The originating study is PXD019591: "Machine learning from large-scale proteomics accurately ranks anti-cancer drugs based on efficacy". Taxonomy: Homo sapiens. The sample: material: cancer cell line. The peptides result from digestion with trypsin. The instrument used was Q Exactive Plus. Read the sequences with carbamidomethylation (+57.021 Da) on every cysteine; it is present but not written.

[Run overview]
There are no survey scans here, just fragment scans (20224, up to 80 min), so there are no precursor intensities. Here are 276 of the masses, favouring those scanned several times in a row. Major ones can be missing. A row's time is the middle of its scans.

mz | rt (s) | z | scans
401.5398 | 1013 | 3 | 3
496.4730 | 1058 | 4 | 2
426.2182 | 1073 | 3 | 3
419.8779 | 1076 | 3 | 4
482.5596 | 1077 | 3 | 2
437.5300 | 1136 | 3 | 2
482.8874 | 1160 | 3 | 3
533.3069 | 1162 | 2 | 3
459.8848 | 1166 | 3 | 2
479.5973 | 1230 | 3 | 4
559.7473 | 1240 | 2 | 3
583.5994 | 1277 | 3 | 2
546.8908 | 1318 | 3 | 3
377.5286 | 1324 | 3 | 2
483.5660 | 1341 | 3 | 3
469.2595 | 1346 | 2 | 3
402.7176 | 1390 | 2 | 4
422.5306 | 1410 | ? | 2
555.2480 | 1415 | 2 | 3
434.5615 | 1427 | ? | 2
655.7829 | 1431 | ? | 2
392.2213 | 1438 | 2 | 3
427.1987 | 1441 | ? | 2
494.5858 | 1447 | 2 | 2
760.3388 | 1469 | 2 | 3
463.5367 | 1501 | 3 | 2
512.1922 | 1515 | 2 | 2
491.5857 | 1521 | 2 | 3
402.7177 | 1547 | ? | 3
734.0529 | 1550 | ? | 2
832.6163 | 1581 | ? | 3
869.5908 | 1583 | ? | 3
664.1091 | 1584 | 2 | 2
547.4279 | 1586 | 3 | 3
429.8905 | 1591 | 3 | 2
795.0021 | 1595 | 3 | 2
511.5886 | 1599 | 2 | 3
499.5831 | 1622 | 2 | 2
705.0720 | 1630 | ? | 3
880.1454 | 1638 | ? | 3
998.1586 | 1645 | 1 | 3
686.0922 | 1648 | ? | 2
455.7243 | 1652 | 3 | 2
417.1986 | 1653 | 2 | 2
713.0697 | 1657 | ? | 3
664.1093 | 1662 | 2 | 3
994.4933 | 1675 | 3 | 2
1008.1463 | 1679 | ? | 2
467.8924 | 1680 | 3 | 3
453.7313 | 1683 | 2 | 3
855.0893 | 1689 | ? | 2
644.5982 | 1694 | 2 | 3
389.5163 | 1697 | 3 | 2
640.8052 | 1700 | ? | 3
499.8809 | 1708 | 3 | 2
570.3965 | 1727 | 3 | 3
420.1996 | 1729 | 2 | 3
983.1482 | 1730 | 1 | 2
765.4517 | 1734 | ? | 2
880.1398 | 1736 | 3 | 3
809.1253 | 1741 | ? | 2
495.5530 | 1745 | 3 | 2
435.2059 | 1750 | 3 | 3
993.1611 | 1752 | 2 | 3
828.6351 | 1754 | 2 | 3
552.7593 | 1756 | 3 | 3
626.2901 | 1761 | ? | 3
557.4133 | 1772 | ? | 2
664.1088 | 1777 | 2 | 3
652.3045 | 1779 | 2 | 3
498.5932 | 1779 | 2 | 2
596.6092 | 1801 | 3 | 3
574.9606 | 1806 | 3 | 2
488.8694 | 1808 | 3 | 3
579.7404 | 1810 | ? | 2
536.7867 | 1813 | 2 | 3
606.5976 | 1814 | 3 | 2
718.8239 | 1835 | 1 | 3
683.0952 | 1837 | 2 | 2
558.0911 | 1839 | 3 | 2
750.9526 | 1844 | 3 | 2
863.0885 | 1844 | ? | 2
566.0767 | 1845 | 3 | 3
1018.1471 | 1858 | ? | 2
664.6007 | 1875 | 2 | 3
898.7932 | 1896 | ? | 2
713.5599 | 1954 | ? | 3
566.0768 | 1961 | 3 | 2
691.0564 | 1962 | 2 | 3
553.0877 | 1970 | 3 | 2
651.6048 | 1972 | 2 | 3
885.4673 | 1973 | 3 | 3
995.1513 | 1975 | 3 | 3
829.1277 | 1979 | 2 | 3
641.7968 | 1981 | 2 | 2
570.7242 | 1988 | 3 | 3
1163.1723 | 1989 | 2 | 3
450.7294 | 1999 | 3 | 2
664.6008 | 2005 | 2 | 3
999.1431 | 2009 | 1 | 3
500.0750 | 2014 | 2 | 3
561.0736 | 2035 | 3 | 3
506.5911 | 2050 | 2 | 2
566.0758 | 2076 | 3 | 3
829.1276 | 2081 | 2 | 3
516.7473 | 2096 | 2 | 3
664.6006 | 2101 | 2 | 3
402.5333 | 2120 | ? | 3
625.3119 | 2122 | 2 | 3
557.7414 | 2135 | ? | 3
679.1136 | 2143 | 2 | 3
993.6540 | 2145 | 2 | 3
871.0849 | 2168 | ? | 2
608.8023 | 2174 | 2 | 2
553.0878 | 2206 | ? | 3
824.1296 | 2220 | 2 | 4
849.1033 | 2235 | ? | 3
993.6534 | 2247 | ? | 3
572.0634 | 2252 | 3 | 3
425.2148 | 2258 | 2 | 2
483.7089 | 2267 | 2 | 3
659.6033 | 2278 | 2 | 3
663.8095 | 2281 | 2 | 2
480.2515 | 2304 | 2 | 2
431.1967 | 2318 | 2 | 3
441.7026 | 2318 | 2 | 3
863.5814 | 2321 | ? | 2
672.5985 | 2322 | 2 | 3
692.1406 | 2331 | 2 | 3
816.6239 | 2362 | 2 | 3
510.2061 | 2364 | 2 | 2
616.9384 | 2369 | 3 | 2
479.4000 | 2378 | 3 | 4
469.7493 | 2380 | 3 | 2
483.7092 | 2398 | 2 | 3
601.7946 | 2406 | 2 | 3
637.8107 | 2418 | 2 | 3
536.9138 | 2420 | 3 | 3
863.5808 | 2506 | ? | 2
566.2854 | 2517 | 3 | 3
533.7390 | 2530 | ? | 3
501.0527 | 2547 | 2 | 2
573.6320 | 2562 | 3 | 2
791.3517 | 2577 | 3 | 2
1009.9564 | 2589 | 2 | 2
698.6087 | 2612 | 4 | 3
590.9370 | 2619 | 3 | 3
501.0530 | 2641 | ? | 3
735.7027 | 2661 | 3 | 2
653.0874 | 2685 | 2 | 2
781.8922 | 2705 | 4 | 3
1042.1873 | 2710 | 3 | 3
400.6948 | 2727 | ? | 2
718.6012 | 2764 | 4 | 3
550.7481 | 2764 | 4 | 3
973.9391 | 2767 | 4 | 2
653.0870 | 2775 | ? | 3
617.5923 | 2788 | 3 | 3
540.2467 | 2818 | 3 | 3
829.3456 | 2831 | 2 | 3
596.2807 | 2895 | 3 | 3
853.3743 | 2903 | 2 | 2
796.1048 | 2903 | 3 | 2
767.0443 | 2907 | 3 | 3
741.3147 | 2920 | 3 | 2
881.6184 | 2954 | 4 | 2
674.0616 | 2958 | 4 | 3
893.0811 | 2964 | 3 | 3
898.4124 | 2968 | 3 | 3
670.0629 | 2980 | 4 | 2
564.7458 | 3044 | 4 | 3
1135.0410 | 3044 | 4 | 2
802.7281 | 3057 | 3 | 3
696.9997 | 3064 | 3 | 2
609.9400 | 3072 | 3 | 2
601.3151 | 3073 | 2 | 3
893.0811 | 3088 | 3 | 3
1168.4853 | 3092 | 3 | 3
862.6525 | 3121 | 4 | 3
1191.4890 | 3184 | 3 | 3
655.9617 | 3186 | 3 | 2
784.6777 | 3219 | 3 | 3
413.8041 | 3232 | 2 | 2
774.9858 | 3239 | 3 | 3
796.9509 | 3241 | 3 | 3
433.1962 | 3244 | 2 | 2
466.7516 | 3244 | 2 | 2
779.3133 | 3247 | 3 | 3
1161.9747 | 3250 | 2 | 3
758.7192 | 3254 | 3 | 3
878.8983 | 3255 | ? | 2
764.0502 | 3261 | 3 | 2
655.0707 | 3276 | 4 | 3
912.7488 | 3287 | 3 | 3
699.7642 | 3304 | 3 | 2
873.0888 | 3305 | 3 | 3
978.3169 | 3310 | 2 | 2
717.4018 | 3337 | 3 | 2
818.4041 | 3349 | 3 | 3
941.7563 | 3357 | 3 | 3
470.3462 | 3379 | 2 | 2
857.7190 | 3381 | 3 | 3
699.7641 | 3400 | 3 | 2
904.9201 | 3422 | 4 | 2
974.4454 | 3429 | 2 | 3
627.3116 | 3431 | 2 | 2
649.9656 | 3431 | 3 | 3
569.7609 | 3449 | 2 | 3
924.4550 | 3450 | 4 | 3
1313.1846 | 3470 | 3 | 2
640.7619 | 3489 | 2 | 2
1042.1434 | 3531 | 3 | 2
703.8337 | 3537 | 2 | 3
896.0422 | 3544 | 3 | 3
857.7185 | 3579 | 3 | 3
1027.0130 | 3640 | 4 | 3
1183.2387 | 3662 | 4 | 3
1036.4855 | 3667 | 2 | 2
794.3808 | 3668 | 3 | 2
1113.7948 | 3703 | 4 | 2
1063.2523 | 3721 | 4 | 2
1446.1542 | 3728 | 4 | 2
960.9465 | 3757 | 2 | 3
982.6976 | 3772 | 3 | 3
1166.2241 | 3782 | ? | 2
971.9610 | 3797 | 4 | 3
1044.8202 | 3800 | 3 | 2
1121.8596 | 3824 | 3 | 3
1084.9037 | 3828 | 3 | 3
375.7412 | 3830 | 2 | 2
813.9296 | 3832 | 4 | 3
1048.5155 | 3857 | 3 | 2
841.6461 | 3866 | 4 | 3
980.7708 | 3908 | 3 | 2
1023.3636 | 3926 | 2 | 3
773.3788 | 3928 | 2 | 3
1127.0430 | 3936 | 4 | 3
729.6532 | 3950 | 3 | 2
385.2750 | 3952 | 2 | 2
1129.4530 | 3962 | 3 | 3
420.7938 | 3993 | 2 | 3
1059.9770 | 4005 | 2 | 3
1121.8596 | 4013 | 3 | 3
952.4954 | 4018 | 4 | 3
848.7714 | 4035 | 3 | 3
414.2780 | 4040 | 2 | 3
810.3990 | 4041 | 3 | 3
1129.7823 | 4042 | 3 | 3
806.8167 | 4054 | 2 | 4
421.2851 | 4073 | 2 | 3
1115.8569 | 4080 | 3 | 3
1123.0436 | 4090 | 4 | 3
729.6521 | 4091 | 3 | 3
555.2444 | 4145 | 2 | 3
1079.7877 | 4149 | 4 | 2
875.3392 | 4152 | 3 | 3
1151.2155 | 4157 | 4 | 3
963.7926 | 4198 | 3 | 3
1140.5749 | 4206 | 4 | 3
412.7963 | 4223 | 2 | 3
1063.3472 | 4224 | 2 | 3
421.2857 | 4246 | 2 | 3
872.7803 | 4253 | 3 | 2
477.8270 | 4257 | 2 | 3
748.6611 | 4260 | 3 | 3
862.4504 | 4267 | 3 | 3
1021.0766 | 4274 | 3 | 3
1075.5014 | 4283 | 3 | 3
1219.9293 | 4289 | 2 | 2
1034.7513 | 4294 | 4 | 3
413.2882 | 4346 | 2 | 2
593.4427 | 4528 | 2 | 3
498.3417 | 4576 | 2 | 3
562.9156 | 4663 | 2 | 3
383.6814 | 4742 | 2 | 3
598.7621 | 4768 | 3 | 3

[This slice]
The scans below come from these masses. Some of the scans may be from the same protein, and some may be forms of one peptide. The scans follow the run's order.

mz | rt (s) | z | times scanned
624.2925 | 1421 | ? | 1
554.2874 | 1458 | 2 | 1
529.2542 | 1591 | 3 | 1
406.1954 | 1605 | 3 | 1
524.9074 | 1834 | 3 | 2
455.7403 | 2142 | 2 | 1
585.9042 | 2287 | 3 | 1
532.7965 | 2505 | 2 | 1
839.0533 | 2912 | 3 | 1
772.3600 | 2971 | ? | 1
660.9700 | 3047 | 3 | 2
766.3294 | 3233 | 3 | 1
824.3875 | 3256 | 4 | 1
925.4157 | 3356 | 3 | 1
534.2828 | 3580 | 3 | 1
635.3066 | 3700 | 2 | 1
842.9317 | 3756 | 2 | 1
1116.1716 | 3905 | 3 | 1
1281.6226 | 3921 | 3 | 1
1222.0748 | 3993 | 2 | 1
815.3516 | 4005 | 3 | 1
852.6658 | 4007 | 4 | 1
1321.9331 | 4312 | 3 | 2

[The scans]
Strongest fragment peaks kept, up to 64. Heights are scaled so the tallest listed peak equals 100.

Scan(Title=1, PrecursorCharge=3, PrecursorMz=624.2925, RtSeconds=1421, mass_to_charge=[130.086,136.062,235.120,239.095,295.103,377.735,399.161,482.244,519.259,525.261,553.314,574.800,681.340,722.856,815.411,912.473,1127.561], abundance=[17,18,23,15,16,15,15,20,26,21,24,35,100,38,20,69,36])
Proposed peptides:
- LSQT[+79.9663]PHSQPPRPGTCK (fairly high)
Source protein: Death domain-associated protein 6 (DAXX, Q9UER7)
Identified fragments: {"815.41": "y7", "912.47": "y8", "1127.56": "y10", "681.34": "y12++", "130.09": "y1-NH3", "722.86": "y13-H3PO4++", "235.12": "internal-PH"}

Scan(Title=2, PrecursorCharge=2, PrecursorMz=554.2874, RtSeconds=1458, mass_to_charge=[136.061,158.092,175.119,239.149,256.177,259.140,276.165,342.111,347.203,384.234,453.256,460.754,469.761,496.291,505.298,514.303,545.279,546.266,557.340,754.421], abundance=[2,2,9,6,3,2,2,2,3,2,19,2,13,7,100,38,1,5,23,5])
Proposed peptides:
- VRQS[+79.9663]PLATR (high)
Source protein: Peroxisomal membrane protein PEX14 (PEX14, O75381)
Identified fragments: {"175.12": "y1", "276.17": "y2", "347.20": "y3", "557.34": "y5", "256.18": "b2", "384.23": "b3", "158.09": "y1-NH3", "259.14": "y2-NH3", "754.42": "y7-H3PO4", "239.15": "b2-NH3", "453.26": "b4-H3PO4", "505.30": "precursor-H3PO4++", "545.28": "precursor-H2O++"}

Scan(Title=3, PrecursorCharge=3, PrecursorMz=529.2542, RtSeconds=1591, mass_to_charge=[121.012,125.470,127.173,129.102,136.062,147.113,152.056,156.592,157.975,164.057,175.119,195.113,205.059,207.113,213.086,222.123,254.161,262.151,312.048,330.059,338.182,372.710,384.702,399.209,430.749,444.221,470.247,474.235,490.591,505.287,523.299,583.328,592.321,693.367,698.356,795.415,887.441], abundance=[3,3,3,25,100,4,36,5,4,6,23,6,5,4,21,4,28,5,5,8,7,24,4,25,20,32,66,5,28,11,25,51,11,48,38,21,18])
Proposed peptides: none found

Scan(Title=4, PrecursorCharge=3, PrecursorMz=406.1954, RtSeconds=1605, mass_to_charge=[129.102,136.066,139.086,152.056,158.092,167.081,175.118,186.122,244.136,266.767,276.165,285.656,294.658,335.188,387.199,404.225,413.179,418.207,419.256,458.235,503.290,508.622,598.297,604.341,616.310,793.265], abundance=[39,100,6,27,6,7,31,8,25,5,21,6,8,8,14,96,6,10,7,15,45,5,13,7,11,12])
Proposed peptides:
- GKYS[+79.9663]PTVQTR (high)
Source protein: Periplakin (PPL, O60437)
Identified fragments: {"175.12": "y1", "276.17": "y2", "404.23": "y3", "503.29": "y4", "604.34": "y5", "186.12": "b2", "158.09": "y1-NH3", "387.20": "y3-NH3", "418.21": "b4-H3PO4", "616.31": "b6-H3PO4"}

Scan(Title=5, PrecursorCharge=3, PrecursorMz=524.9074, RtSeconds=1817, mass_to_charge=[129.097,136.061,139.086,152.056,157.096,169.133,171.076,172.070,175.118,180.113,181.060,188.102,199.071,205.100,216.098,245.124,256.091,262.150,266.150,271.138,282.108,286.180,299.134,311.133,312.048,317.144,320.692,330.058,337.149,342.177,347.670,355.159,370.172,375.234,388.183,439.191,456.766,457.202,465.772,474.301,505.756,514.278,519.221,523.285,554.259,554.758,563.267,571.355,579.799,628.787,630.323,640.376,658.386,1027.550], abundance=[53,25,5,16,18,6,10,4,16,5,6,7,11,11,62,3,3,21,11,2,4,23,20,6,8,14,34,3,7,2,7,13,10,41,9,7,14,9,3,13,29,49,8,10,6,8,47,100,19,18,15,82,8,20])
Proposed peptides: unknown

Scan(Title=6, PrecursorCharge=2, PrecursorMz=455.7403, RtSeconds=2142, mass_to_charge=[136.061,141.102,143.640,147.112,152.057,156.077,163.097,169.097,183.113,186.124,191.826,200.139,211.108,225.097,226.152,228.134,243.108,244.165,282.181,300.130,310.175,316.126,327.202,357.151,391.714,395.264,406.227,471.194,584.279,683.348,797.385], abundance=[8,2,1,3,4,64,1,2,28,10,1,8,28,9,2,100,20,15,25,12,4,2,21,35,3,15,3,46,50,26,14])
Proposed peptides: unassigned

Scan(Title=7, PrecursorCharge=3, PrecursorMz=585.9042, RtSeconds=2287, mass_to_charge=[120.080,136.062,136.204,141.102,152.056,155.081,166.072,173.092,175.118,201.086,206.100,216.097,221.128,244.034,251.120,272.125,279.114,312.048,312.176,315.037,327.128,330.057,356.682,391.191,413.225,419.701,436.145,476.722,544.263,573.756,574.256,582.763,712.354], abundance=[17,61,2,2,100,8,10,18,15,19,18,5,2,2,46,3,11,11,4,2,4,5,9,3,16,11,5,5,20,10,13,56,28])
Proposed peptides:
- MFTNPDNGS[+79.9663]PAMTHR (high)
Source protein: Electrogenic sodium bicarbonate cotransporter 1 (SLC4A4, Q9Y6R1)
Identified fragments: {"175.12": "y1", "312.18": "y2", "413.23": "y3", "544.26": "y4", "712.35": "y6", "356.68": "y6++", "279.11": "b2", "391.19": "y7-H3PO4++", "419.70": "y8-H3PO4++", "476.72": "y9-H3PO4++", "582.76": "y11-H3PO4++", "251.12": "a2", "216.10": "internal-TN", "327.13": "internal-NPD", "120.08": "imm(F)"}

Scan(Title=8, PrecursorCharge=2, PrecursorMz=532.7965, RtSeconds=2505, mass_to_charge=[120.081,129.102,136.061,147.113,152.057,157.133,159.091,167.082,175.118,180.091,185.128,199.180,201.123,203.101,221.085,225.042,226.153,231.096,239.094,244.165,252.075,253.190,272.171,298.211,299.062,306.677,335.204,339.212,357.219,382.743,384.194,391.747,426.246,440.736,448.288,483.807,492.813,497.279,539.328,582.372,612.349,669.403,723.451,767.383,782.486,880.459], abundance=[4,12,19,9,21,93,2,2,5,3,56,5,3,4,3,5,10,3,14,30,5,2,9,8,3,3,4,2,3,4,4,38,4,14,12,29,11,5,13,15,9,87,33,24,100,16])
Proposed peptides:
- ALLSLRS[+79.9663]PK (high)
Source protein: Melanoma-associated antigen D2 (MAGED2, Q9UNF1)
Identified fragments: {"147.11": "y1", "244.17": "y2", "767.38": "y6", "384.19": "y6++", "880.46": "y7", "440.74": "y7++", "497.28": "y8++", "185.13": "b2", "298.21": "b3", "129.10": "y1-H2O", "226.15": "y2-H2O", "582.37": "y5-H3PO4", "669.40": "y6-H3PO4", "335.20": "y6-H3PO4++", "782.49": "y7-H3PO4", "391.75": "y7-H3PO4++", "448.29": "y8-H3PO4++", "723.45": "b7-H3PO4", "157.13": "a2", "483.81": "precursor-H3PO4++", "201.12": "internal-LS"}

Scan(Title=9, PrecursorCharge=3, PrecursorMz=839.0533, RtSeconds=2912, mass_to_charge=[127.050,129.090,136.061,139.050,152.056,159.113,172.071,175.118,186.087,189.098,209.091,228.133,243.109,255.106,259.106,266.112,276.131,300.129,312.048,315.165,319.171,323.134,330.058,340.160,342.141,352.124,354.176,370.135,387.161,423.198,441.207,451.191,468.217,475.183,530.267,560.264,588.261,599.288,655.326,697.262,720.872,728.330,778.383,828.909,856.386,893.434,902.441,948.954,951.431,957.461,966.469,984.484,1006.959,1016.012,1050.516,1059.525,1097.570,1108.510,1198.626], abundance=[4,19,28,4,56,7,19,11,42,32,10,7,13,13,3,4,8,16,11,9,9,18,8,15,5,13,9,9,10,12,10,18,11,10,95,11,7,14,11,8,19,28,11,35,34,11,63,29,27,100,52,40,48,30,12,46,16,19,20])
Proposed peptides:
- GGGQSVQFTDIETLKQES[+79.9663]PNGSR (high)
Source protein: Kinesin-like protein KIF23 (KIF23, Q02241)
Identified fragments: {"175.12": "y1", "319.17": "y3", "530.27": "y5", "697.26": "y6", "951.43": "y16++", "1108.51": "y19++", "172.07": "b3", "300.13": "b4", "387.16": "b5", "599.29": "y6-H3PO4", "728.33": "y7-H3PO4", "856.39": "y8-H3PO4", "984.48": "y9-H3PO4", "1097.57": "y10-H3PO4", "720.87": "y13-H3PO4++", "778.38": "y14-H3PO4++", "828.91": "y15-H3PO4++", "902.44": "y16-H3PO4++", "966.47": "y17-H3PO4++", "1016.01": "y18-H3PO4++", "1059.53": "y19-H3PO4++", "370.14": "b5-NH3", "468.22": "b6-H2O", "186.09": "internal-GQ", "228.13": "internal-VQ", "243.11": "internal-GGQ", "276.13": "internal-QF", "315.17": "internal-QSV"}

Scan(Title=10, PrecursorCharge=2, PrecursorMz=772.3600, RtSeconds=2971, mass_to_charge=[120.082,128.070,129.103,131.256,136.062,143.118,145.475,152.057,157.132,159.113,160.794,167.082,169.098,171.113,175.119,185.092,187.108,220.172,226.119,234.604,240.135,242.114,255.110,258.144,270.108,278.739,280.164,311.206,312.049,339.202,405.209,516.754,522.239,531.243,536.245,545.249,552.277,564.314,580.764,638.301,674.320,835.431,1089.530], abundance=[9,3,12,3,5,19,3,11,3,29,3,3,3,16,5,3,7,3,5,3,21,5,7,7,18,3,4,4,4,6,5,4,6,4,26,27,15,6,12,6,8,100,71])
Proposed peptides:
- AVSVGS[+79.9663]QPSVFTER (high)
Source protein: Tyrosine-protein phosphatase non-receptor type 21 (PTPN21, Q16825)
Identified fragments: {"175.12": "y1", "405.21": "y3", "552.28": "y4", "835.43": "y7", "171.11": "b2", "258.14": "b3", "516.75": "y9-H3PO4++", "1089.53": "y10-H3PO4", "240.14": "b3-H2O", "339.20": "b4-H2O", "143.12": "a2", "159.11": "internal-VS-CO", "167.08": "internal-PS-H2O", "169.10": "internal-VS-H2O", "185.09": "internal-PS", "187.11": "internal-VS", "226.12": "internal-QP", "120.08": "imm(F)"}

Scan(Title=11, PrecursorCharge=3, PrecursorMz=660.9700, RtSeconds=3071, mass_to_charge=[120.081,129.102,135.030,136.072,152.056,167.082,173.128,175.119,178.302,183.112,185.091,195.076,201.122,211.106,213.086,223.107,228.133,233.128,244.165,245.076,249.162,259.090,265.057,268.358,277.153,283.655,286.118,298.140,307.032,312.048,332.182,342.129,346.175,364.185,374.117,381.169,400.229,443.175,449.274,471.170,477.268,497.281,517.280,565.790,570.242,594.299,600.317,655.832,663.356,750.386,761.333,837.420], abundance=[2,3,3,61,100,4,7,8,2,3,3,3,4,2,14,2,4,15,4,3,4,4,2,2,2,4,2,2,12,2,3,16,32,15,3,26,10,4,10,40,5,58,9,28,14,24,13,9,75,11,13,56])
Proposed peptides:
- ISYIPDEEVSSPS[+79.9663]PPQR (high)
Source protein: Insulin-like growth factor 2 mRNA-binding protein 2 (IGF2BP2, Q9Y6M1)
Identified fragments: {"175.12": "y1", "400.23": "y3", "497.28": "y4", "761.33": "y6", "381.17": "y6++", "201.12": "b2", "364.19": "b3", "477.27": "b4", "283.66": "y5-H3PO4++", "663.36": "y6-H3PO4", "332.18": "y6-H3PO4++", "750.39": "y7-H3PO4", "837.42": "y8-H3PO4", "183.11": "b2-H2O", "346.18": "b3-H2O", "173.13": "a2", "449.27": "a4", "167.08": "internal-SP-H2O", "185.09": "internal-SP", "213.09": "internal-PD", "245.08": "internal-DE", "259.09": "internal-EE", "265.06": "internal-PS[+79.9663]", "277.15": "internal-YI", "342.13": "internal-PDE", "374.12": "internal-DEE", "471.17": "internal-PDEE", "570.24": "internal-PDEEV"}

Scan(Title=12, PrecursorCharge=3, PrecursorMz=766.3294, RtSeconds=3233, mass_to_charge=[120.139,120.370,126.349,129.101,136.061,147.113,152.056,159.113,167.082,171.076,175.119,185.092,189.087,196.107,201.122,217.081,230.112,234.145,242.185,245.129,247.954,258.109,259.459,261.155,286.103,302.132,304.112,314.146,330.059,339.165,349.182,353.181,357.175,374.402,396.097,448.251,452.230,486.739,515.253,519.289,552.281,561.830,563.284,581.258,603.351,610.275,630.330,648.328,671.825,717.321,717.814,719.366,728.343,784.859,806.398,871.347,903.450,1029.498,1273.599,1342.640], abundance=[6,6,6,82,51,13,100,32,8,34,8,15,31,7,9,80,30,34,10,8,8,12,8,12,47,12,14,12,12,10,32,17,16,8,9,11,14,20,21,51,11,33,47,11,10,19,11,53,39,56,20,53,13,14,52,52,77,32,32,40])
Proposed peptides:
- TDSVDLKS[+79.9663]PFGS[+79.9663]PSAEAVSSR (high)
Source protein: GRB2-associated and regulator of MAPK protein 1 (GAREM1, Q9H706)
Identified fragments: {"175.12": "y1", "349.18": "y3", "448.25": "y4", "519.29": "y5", "648.33": "y6", "719.37": "y7", "806.40": "y8", "903.45": "y9", "452.23": "y9++", "217.08": "b2", "304.11": "b3", "486.74": "y10-H3PO4++", "1029.50": "y11-H3PO4", "515.25": "y11-H3PO4++", "784.86": "y15-H3PO4++", "286.10": "b3-H2O", "189.09": "a2", "167.08": "internal-PS-H2O", "185.09": "internal-PS", "242.19": "internal-LK", "245.13": "internal-PF", "302.13": "internal-DSV"}

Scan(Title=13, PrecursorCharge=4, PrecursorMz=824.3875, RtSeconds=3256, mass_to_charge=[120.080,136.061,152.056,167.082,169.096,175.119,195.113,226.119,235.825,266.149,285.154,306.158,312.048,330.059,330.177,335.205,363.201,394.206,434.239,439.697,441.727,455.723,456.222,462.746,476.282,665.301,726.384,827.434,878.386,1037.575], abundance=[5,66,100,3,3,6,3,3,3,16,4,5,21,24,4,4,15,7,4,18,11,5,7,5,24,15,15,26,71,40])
Proposed peptides:
- AGPPAPAPPAPIPPPAPSQSS[+79.9663]PPEQPQSMEMR (medium)
- AGPPAPAPPAPIPPPAPSQS[+79.9663]SPPEQPQSMEMR (very low)
- AGPPAPAPPAPIPPPAPS[+79.9663]QSSPPEQPQSMEMR (very low)
Same sequence; the site is what is uncertain.
Source protein: RelA-associated inhibitor (PPP1R13L, Q8WUF5)
Identified fragments for the first candidate: {"175.12": "y1", "306.16": "y2", "878.39": "y7", "439.70": "y7++", "665.30": "y11++", "226.12": "b3", "394.21": "b5", "827.43": "b10", "1037.58": "b12", "266.15": "internal-PPA", "363.20": "internal-PPAP", "434.24": "internal-PPAPA"}

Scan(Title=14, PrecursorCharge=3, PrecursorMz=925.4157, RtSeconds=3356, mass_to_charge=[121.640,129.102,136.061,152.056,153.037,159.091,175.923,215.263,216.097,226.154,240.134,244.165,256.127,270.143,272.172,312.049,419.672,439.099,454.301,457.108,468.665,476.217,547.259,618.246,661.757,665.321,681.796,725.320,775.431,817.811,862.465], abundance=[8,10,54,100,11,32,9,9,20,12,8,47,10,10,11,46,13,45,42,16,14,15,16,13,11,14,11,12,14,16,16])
Proposed peptides:
- TDRGSHS[+79.9663]DLWSSSSSLESSSFPLPK (very low)
- TDRGS[+79.9663]HSDLWSSSSSLESSSFPLPK (very low)
- T[+79.9663]DRGSHSDLWSSSSSLESSSFPLPK (very low)
Same sequence; the site is what is uncertain.
Source protein: Protein KIBRA (WWC1, Q8IX03)
Identified fragments for the first candidate: {"244.17": "y2", "454.30": "y4", "775.43": "y7", "862.47": "y8", "468.67": "b8++", "618.25": "b10++", "661.76": "b11++", "129.10": "y1-H2O", "226.15": "y2-H2O", "419.67": "b8-H3PO4++", "476.22": "b9-H3PO4++", "159.09": "imm(W)"}

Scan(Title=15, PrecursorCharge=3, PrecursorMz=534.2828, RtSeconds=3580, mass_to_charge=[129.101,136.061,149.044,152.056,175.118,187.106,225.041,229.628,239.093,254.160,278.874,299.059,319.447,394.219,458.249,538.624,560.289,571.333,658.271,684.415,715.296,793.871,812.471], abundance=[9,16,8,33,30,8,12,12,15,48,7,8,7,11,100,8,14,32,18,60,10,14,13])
Proposed peptides:
- RPAS[+79.9663]PSLQLLPWR (fairly high)
Source protein: RelA-associated inhibitor (PPP1R13L, Q8WUF5)
Identified fragments: {"175.12": "y1", "458.25": "y3", "229.63": "y3++", "571.33": "y4", "684.42": "y5", "812.47": "y6", "254.16": "b2", "394.22": "b4-H3PO4", "658.27": "b6-H2O"}

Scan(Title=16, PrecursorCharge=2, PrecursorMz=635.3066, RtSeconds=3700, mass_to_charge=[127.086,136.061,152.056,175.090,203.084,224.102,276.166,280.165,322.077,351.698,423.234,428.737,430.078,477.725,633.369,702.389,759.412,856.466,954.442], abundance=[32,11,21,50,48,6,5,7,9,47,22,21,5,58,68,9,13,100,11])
Proposed peptides:
- AMLPGS[+79.9663]PLFTR (high)
Source protein: RelA-associated inhibitor (PPP1R13L, Q8WUF5)
Identified fragments: {"276.17": "y2", "423.23": "y3", "633.37": "y5", "954.44": "y8", "477.73": "y8++", "203.08": "b2", "702.39": "y6-H3PO4", "351.70": "y6-H3PO4++", "759.41": "y7-H3PO4", "856.47": "y8-H3PO4", "428.74": "y8-H3PO4++", "175.09": "a2", "322.08": "internal-PGS[+79.9663]"}

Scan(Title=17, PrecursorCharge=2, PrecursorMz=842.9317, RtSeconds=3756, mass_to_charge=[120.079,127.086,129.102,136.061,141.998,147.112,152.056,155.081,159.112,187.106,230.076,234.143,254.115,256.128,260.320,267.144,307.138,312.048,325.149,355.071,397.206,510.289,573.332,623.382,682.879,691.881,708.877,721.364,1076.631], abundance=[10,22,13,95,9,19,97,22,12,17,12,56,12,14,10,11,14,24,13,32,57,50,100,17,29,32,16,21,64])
Proposed peptides:
- SVGPTS[+79.9663]PSAVVLLYSK (fairly high)
Source protein: Dihydroxyacetone phosphate acyltransferase (GNPAT, O15228)
Identified fragments: {"147.11": "y1", "234.14": "y2", "397.21": "y3", "510.29": "y4", "623.38": "y5", "1076.63": "y10", "721.36": "y13++", "187.11": "b2", "129.10": "y1-H2O", "573.33": "y11-H3PO4++", "159.11": "a2", "127.09": "internal-GP-CO", "155.08": "internal-GP", "256.13": "internal-GPT"}

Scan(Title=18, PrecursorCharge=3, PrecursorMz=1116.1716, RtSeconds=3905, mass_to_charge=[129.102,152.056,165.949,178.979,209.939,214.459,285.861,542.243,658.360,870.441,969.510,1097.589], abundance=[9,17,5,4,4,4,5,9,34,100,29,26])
Proposed peptides: unassigned

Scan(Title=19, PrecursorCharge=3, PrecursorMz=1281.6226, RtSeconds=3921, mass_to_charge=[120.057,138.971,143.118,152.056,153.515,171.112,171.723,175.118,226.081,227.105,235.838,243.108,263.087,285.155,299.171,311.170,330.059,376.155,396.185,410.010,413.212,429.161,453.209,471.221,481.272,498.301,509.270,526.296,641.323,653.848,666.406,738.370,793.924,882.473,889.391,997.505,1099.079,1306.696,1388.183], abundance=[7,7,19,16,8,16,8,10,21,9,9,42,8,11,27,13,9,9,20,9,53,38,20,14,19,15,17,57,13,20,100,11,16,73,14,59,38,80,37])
Proposed peptides:
- GIQNIDPESDPYVTPGSVLGGTATS[+79.9663]PIVDTDHQLLR (low)
- GIQNIDPESDPYVT[+79.9663]PGSVLGGTATSPIVDTDHQLLR (very low)
- GIQNIDPESDPYVTPGSVLGGT[+79.9663]ATSPIVDTDHQLLR (very low)
- GIQNIDPESDPYVTPGSVLGGTAT[+79.9663]SPIVDTDHQLLR (very low)
Same sequence; the site is what is uncertain.
Source protein: Trinucleotide repeat-containing gene 6B protein (TNRC6B, Q9UPQ9), if the peptide is right
Identified fragments for the first candidate: {"175.12": "y1", "666.41": "y5", "882.47": "y7", "997.51": "y8", "1306.70": "y11", "653.85": "y11++", "171.11": "b2", "299.17": "b3", "413.21": "b4", "526.30": "b5", "641.32": "b6", "738.37": "b7", "396.19": "b4-NH3", "509.27": "b5-NH3", "143.12": "a2", "498.30": "a5", "243.11": "internal-QN", "429.16": "internal-DPES", "471.22": "internal-QNID"}

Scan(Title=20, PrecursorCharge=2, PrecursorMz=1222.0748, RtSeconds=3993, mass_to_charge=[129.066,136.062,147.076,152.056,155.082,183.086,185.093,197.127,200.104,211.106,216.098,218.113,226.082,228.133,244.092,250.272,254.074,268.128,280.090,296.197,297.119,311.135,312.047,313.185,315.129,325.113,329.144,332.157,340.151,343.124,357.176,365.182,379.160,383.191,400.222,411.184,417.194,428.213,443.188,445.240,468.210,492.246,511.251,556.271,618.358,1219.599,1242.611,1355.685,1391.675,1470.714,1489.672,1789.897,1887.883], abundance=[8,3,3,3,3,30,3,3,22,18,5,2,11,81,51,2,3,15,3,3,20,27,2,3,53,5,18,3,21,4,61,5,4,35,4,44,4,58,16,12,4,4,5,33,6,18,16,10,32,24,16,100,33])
Proposed peptides:
- LNEAQPSTIATSMRDS[+79.9663]LIDSLT (low)
- LNEAQPSTIATSMRDSLIDS[+79.9663]LT (very low)
- LNEAQPSTIATS[+79.9663]MRDSLIDSLT (very low)
Same sequence; the site is what is uncertain.
Source protein: Eukaryotic translation initiation factor 6 (EIF6, P56537)
Identified fragments for the first candidate: {"1887.88": "y17", "228.13": "b2", "357.18": "b3", "428.21": "b4", "556.27": "b5", "417.19": "y4-H2O", "1219.60": "y11-H3PO4", "1391.68": "y13-H3PO4", "1789.90": "y17-H3PO4", "211.11": "b2-NH3", "340.15": "b3-NH3", "411.18": "b4-NH3", "185.09": "internal-PS", "200.10": "internal-AQ", "216.10": "internal-NE-CO", "226.08": "internal-NE-H2O", "244.09": "internal-NE", "297.12": "internal-NEA-H2O", "311.14": "internal-EAQ-H2O", "315.13": "internal-NEA", "329.14": "internal-EAQ", "443.19": "internal-NEAQ"}

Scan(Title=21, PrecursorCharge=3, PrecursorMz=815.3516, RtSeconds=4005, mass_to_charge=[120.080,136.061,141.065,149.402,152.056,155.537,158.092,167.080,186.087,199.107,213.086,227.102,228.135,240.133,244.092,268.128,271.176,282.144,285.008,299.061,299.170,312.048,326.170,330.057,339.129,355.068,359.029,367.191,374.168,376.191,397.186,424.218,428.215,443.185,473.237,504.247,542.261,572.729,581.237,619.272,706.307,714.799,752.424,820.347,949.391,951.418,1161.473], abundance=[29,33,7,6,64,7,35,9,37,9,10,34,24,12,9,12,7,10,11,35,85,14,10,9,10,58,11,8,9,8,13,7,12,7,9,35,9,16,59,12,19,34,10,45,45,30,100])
Proposed peptides:
- NALFPEVFS[+79.9663]PTPDENSDQNSR (medium)
- NALFPEVFSPT[+79.9663]PDENSDQNSR (very low)
Same sequence; the site is what is uncertain.
Source protein: Mitotic interactor and substrate of PLK1 (MISP, Q8IVT2)
Identified fragments for the first candidate: {"376.19": "y3", "504.25": "y4", "619.27": "y5", "706.31": "y6", "820.35": "y7", "949.39": "y8", "1161.47": "y10", "581.24": "y10++", "186.09": "b2", "299.17": "b3", "572.73": "y10-NH3++", "714.80": "y13-H3PO4++", "282.14": "b3-NH3", "158.09": "a2", "271.18": "a3", "199.11": "internal-PT", "213.09": "internal-PD", "227.10": "internal-PE", "244.09": "internal-EN", "326.17": "internal-PEV", "374.17": "internal-FPE", "473.24": "internal-FPEV", "120.08": "imm(F)"}

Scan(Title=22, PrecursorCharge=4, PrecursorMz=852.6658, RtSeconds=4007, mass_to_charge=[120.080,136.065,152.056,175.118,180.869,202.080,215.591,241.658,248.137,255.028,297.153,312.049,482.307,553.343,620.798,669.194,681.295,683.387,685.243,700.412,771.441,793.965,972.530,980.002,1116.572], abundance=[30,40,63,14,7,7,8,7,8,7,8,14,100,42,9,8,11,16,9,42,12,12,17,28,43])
Proposed peptides:
- GPS[+79.9663]PRPPATAYDAPASAFGSSLLGSGGSAFAPPLR (low)
- GPSPRPPATAY[+79.9663]DAPASAFGSSLLGSGGSAFAPPLR (very low)
- GPSPRPPAT[+79.9663]AYDAPASAFGSSLLGSGGSAFAPPLR (very low)
Same sequence; the site is what is uncertain.
Source protein: RelA-associated inhibitor (PPP1R13L, Q8WUF5), if the peptide is right
Identified fragments for the first candidate: {"175.12": "y1", "482.31": "y4", "241.66": "y4++", "553.34": "y5", "700.41": "y6", "771.44": "y7", "972.53": "y10", "1116.57": "y12", "681.30": "b13++", "683.39": "y6-NH3", "202.08": "internal-GSG", "120.08": "imm(F)"}

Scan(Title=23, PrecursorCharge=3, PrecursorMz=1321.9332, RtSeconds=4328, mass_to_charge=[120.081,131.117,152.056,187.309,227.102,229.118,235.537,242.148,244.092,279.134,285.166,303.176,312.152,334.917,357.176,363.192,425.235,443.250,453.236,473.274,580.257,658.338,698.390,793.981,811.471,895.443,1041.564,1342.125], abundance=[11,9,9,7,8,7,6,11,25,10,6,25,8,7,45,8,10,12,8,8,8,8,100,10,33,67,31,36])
Proposed peptides:
- LQDIS[+79.9663]ELLATGAGLSES[+79.9663]EAEPDGDHNITELPQAVAGR (very low)
- LQDIS[+79.9663]ELLATGAGLS[+79.9663]ESEAEPDGDHNITELPQAVAGR (very low)
- LQDISELLATGAGLS[+79.9663]ES[+79.9663]EAEPDGDHNITELPQAVAGR (very low)
- LQDISELLAT[+79.9663]GAGLSES[+79.9663]EAEPDGDHNITELPQAVAGR (very low)
Same sequence; the site is what is uncertain.
Source protein: Suppressor of SWI4 1 homolog (PPAN, Q9NQ55), if the peptide is right
Identified fragments for the first candidate: {"303.18": "y3", "473.27": "y5", "698.39": "y7", "811.47": "y8", "1041.56": "y10", "895.44": "y17++", "242.15": "b2", "357.18": "b3", "285.17": "y3-H2O", "453.24": "b4-NH3", "227.10": "internal-EP", "229.12": "internal-DI", "244.09": "internal-QD"}

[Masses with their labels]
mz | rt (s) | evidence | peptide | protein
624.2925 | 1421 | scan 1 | LSQT[+79.9663]PHSQPPRPGTCK | DAXX
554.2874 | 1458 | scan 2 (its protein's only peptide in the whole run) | VRQS[+79.9663]PLATR | PEX14 (rests on one peptide)
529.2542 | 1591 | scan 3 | unlabelled | -
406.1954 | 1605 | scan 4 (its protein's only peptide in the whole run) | GKYS[+79.9663]PTVQTR | PPL (rests on one peptide)
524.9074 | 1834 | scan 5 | unlabelled | -
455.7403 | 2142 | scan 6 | unlabelled | -
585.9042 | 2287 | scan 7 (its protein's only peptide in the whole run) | MFTNPDNGS[+79.9663]PAMTHR | SLC4A4 (rests on one peptide)
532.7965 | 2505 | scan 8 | ALLSLRS[+79.9663]PK | MAGED2
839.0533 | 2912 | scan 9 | GGGQSVQFTDIETLKQES[+79.9663]PNGSR | KIF23
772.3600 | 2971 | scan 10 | AVSVGS[+79.9663]QPSVFTER | PTPN21
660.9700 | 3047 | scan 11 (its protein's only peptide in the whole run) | ISYIPDEEVSSPS[+79.9663]PPQR | IGF2BP2 (rests on one peptide)
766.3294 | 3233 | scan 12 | TDSVDLKS[+79.9663]PFGS[+79.9663]PSAEAVSSR | GAREM1
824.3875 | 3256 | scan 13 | AGPPAPAPPAPIPPPAPSQSS[+79.9663]PPEQPQSMEMR (site uncertain) | PPP1R13L
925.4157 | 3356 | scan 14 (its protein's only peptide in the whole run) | TDRGSHS[+79.9663]DLWSSSSSLESSSFPLPK (site uncertain) | WWC1 (rests on one peptide)
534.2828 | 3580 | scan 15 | RPAS[+79.9663]PSLQLLPWR | PPP1R13L
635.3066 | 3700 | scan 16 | AMLPGS[+79.9663]PLFTR | PPP1R13L
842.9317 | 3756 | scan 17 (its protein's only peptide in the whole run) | SVGPTS[+79.9663]PSAVVLLYSK | GNPAT (rests on one peptide)
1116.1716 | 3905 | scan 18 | unlabelled | -
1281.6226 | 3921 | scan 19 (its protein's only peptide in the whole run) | GIQNIDPESDPYVTPGSVLGGTATS[+79.9663]PIVDTDHQLLR (only a guess) | TNRC6B, if the peptide is right (rests on one peptide)
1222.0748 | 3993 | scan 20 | LNEAQPSTIATSMRDS[+79.9663]LIDSLT (site uncertain) | EIF6
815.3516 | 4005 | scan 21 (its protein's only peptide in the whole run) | NALFPEVFS[+79.9663]PTPDENSDQNSR (site uncertain) | MISP (rests on one peptide)
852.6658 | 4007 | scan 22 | GPS[+79.9663]PRPPATAYDAPASAFGSSLLGSGGSAFAPPLR (only a guess) | PPP1R13L, if the peptide is right
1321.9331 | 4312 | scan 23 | LQDIS[+79.9663]ELLATGAGLSES[+79.9663]EAEPDGDHNITELPQAVAGR (only a guess) | PPAN, if the peptide is right

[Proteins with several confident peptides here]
- Scans 13, 15 and 16: 3 peptides of RelA-associated inhibitor (PPP1R13L, Q8WUF5). These scans cover residues 277-289, 390-400 and 577-608 of its 828 residues. Scan 22 may belong here too.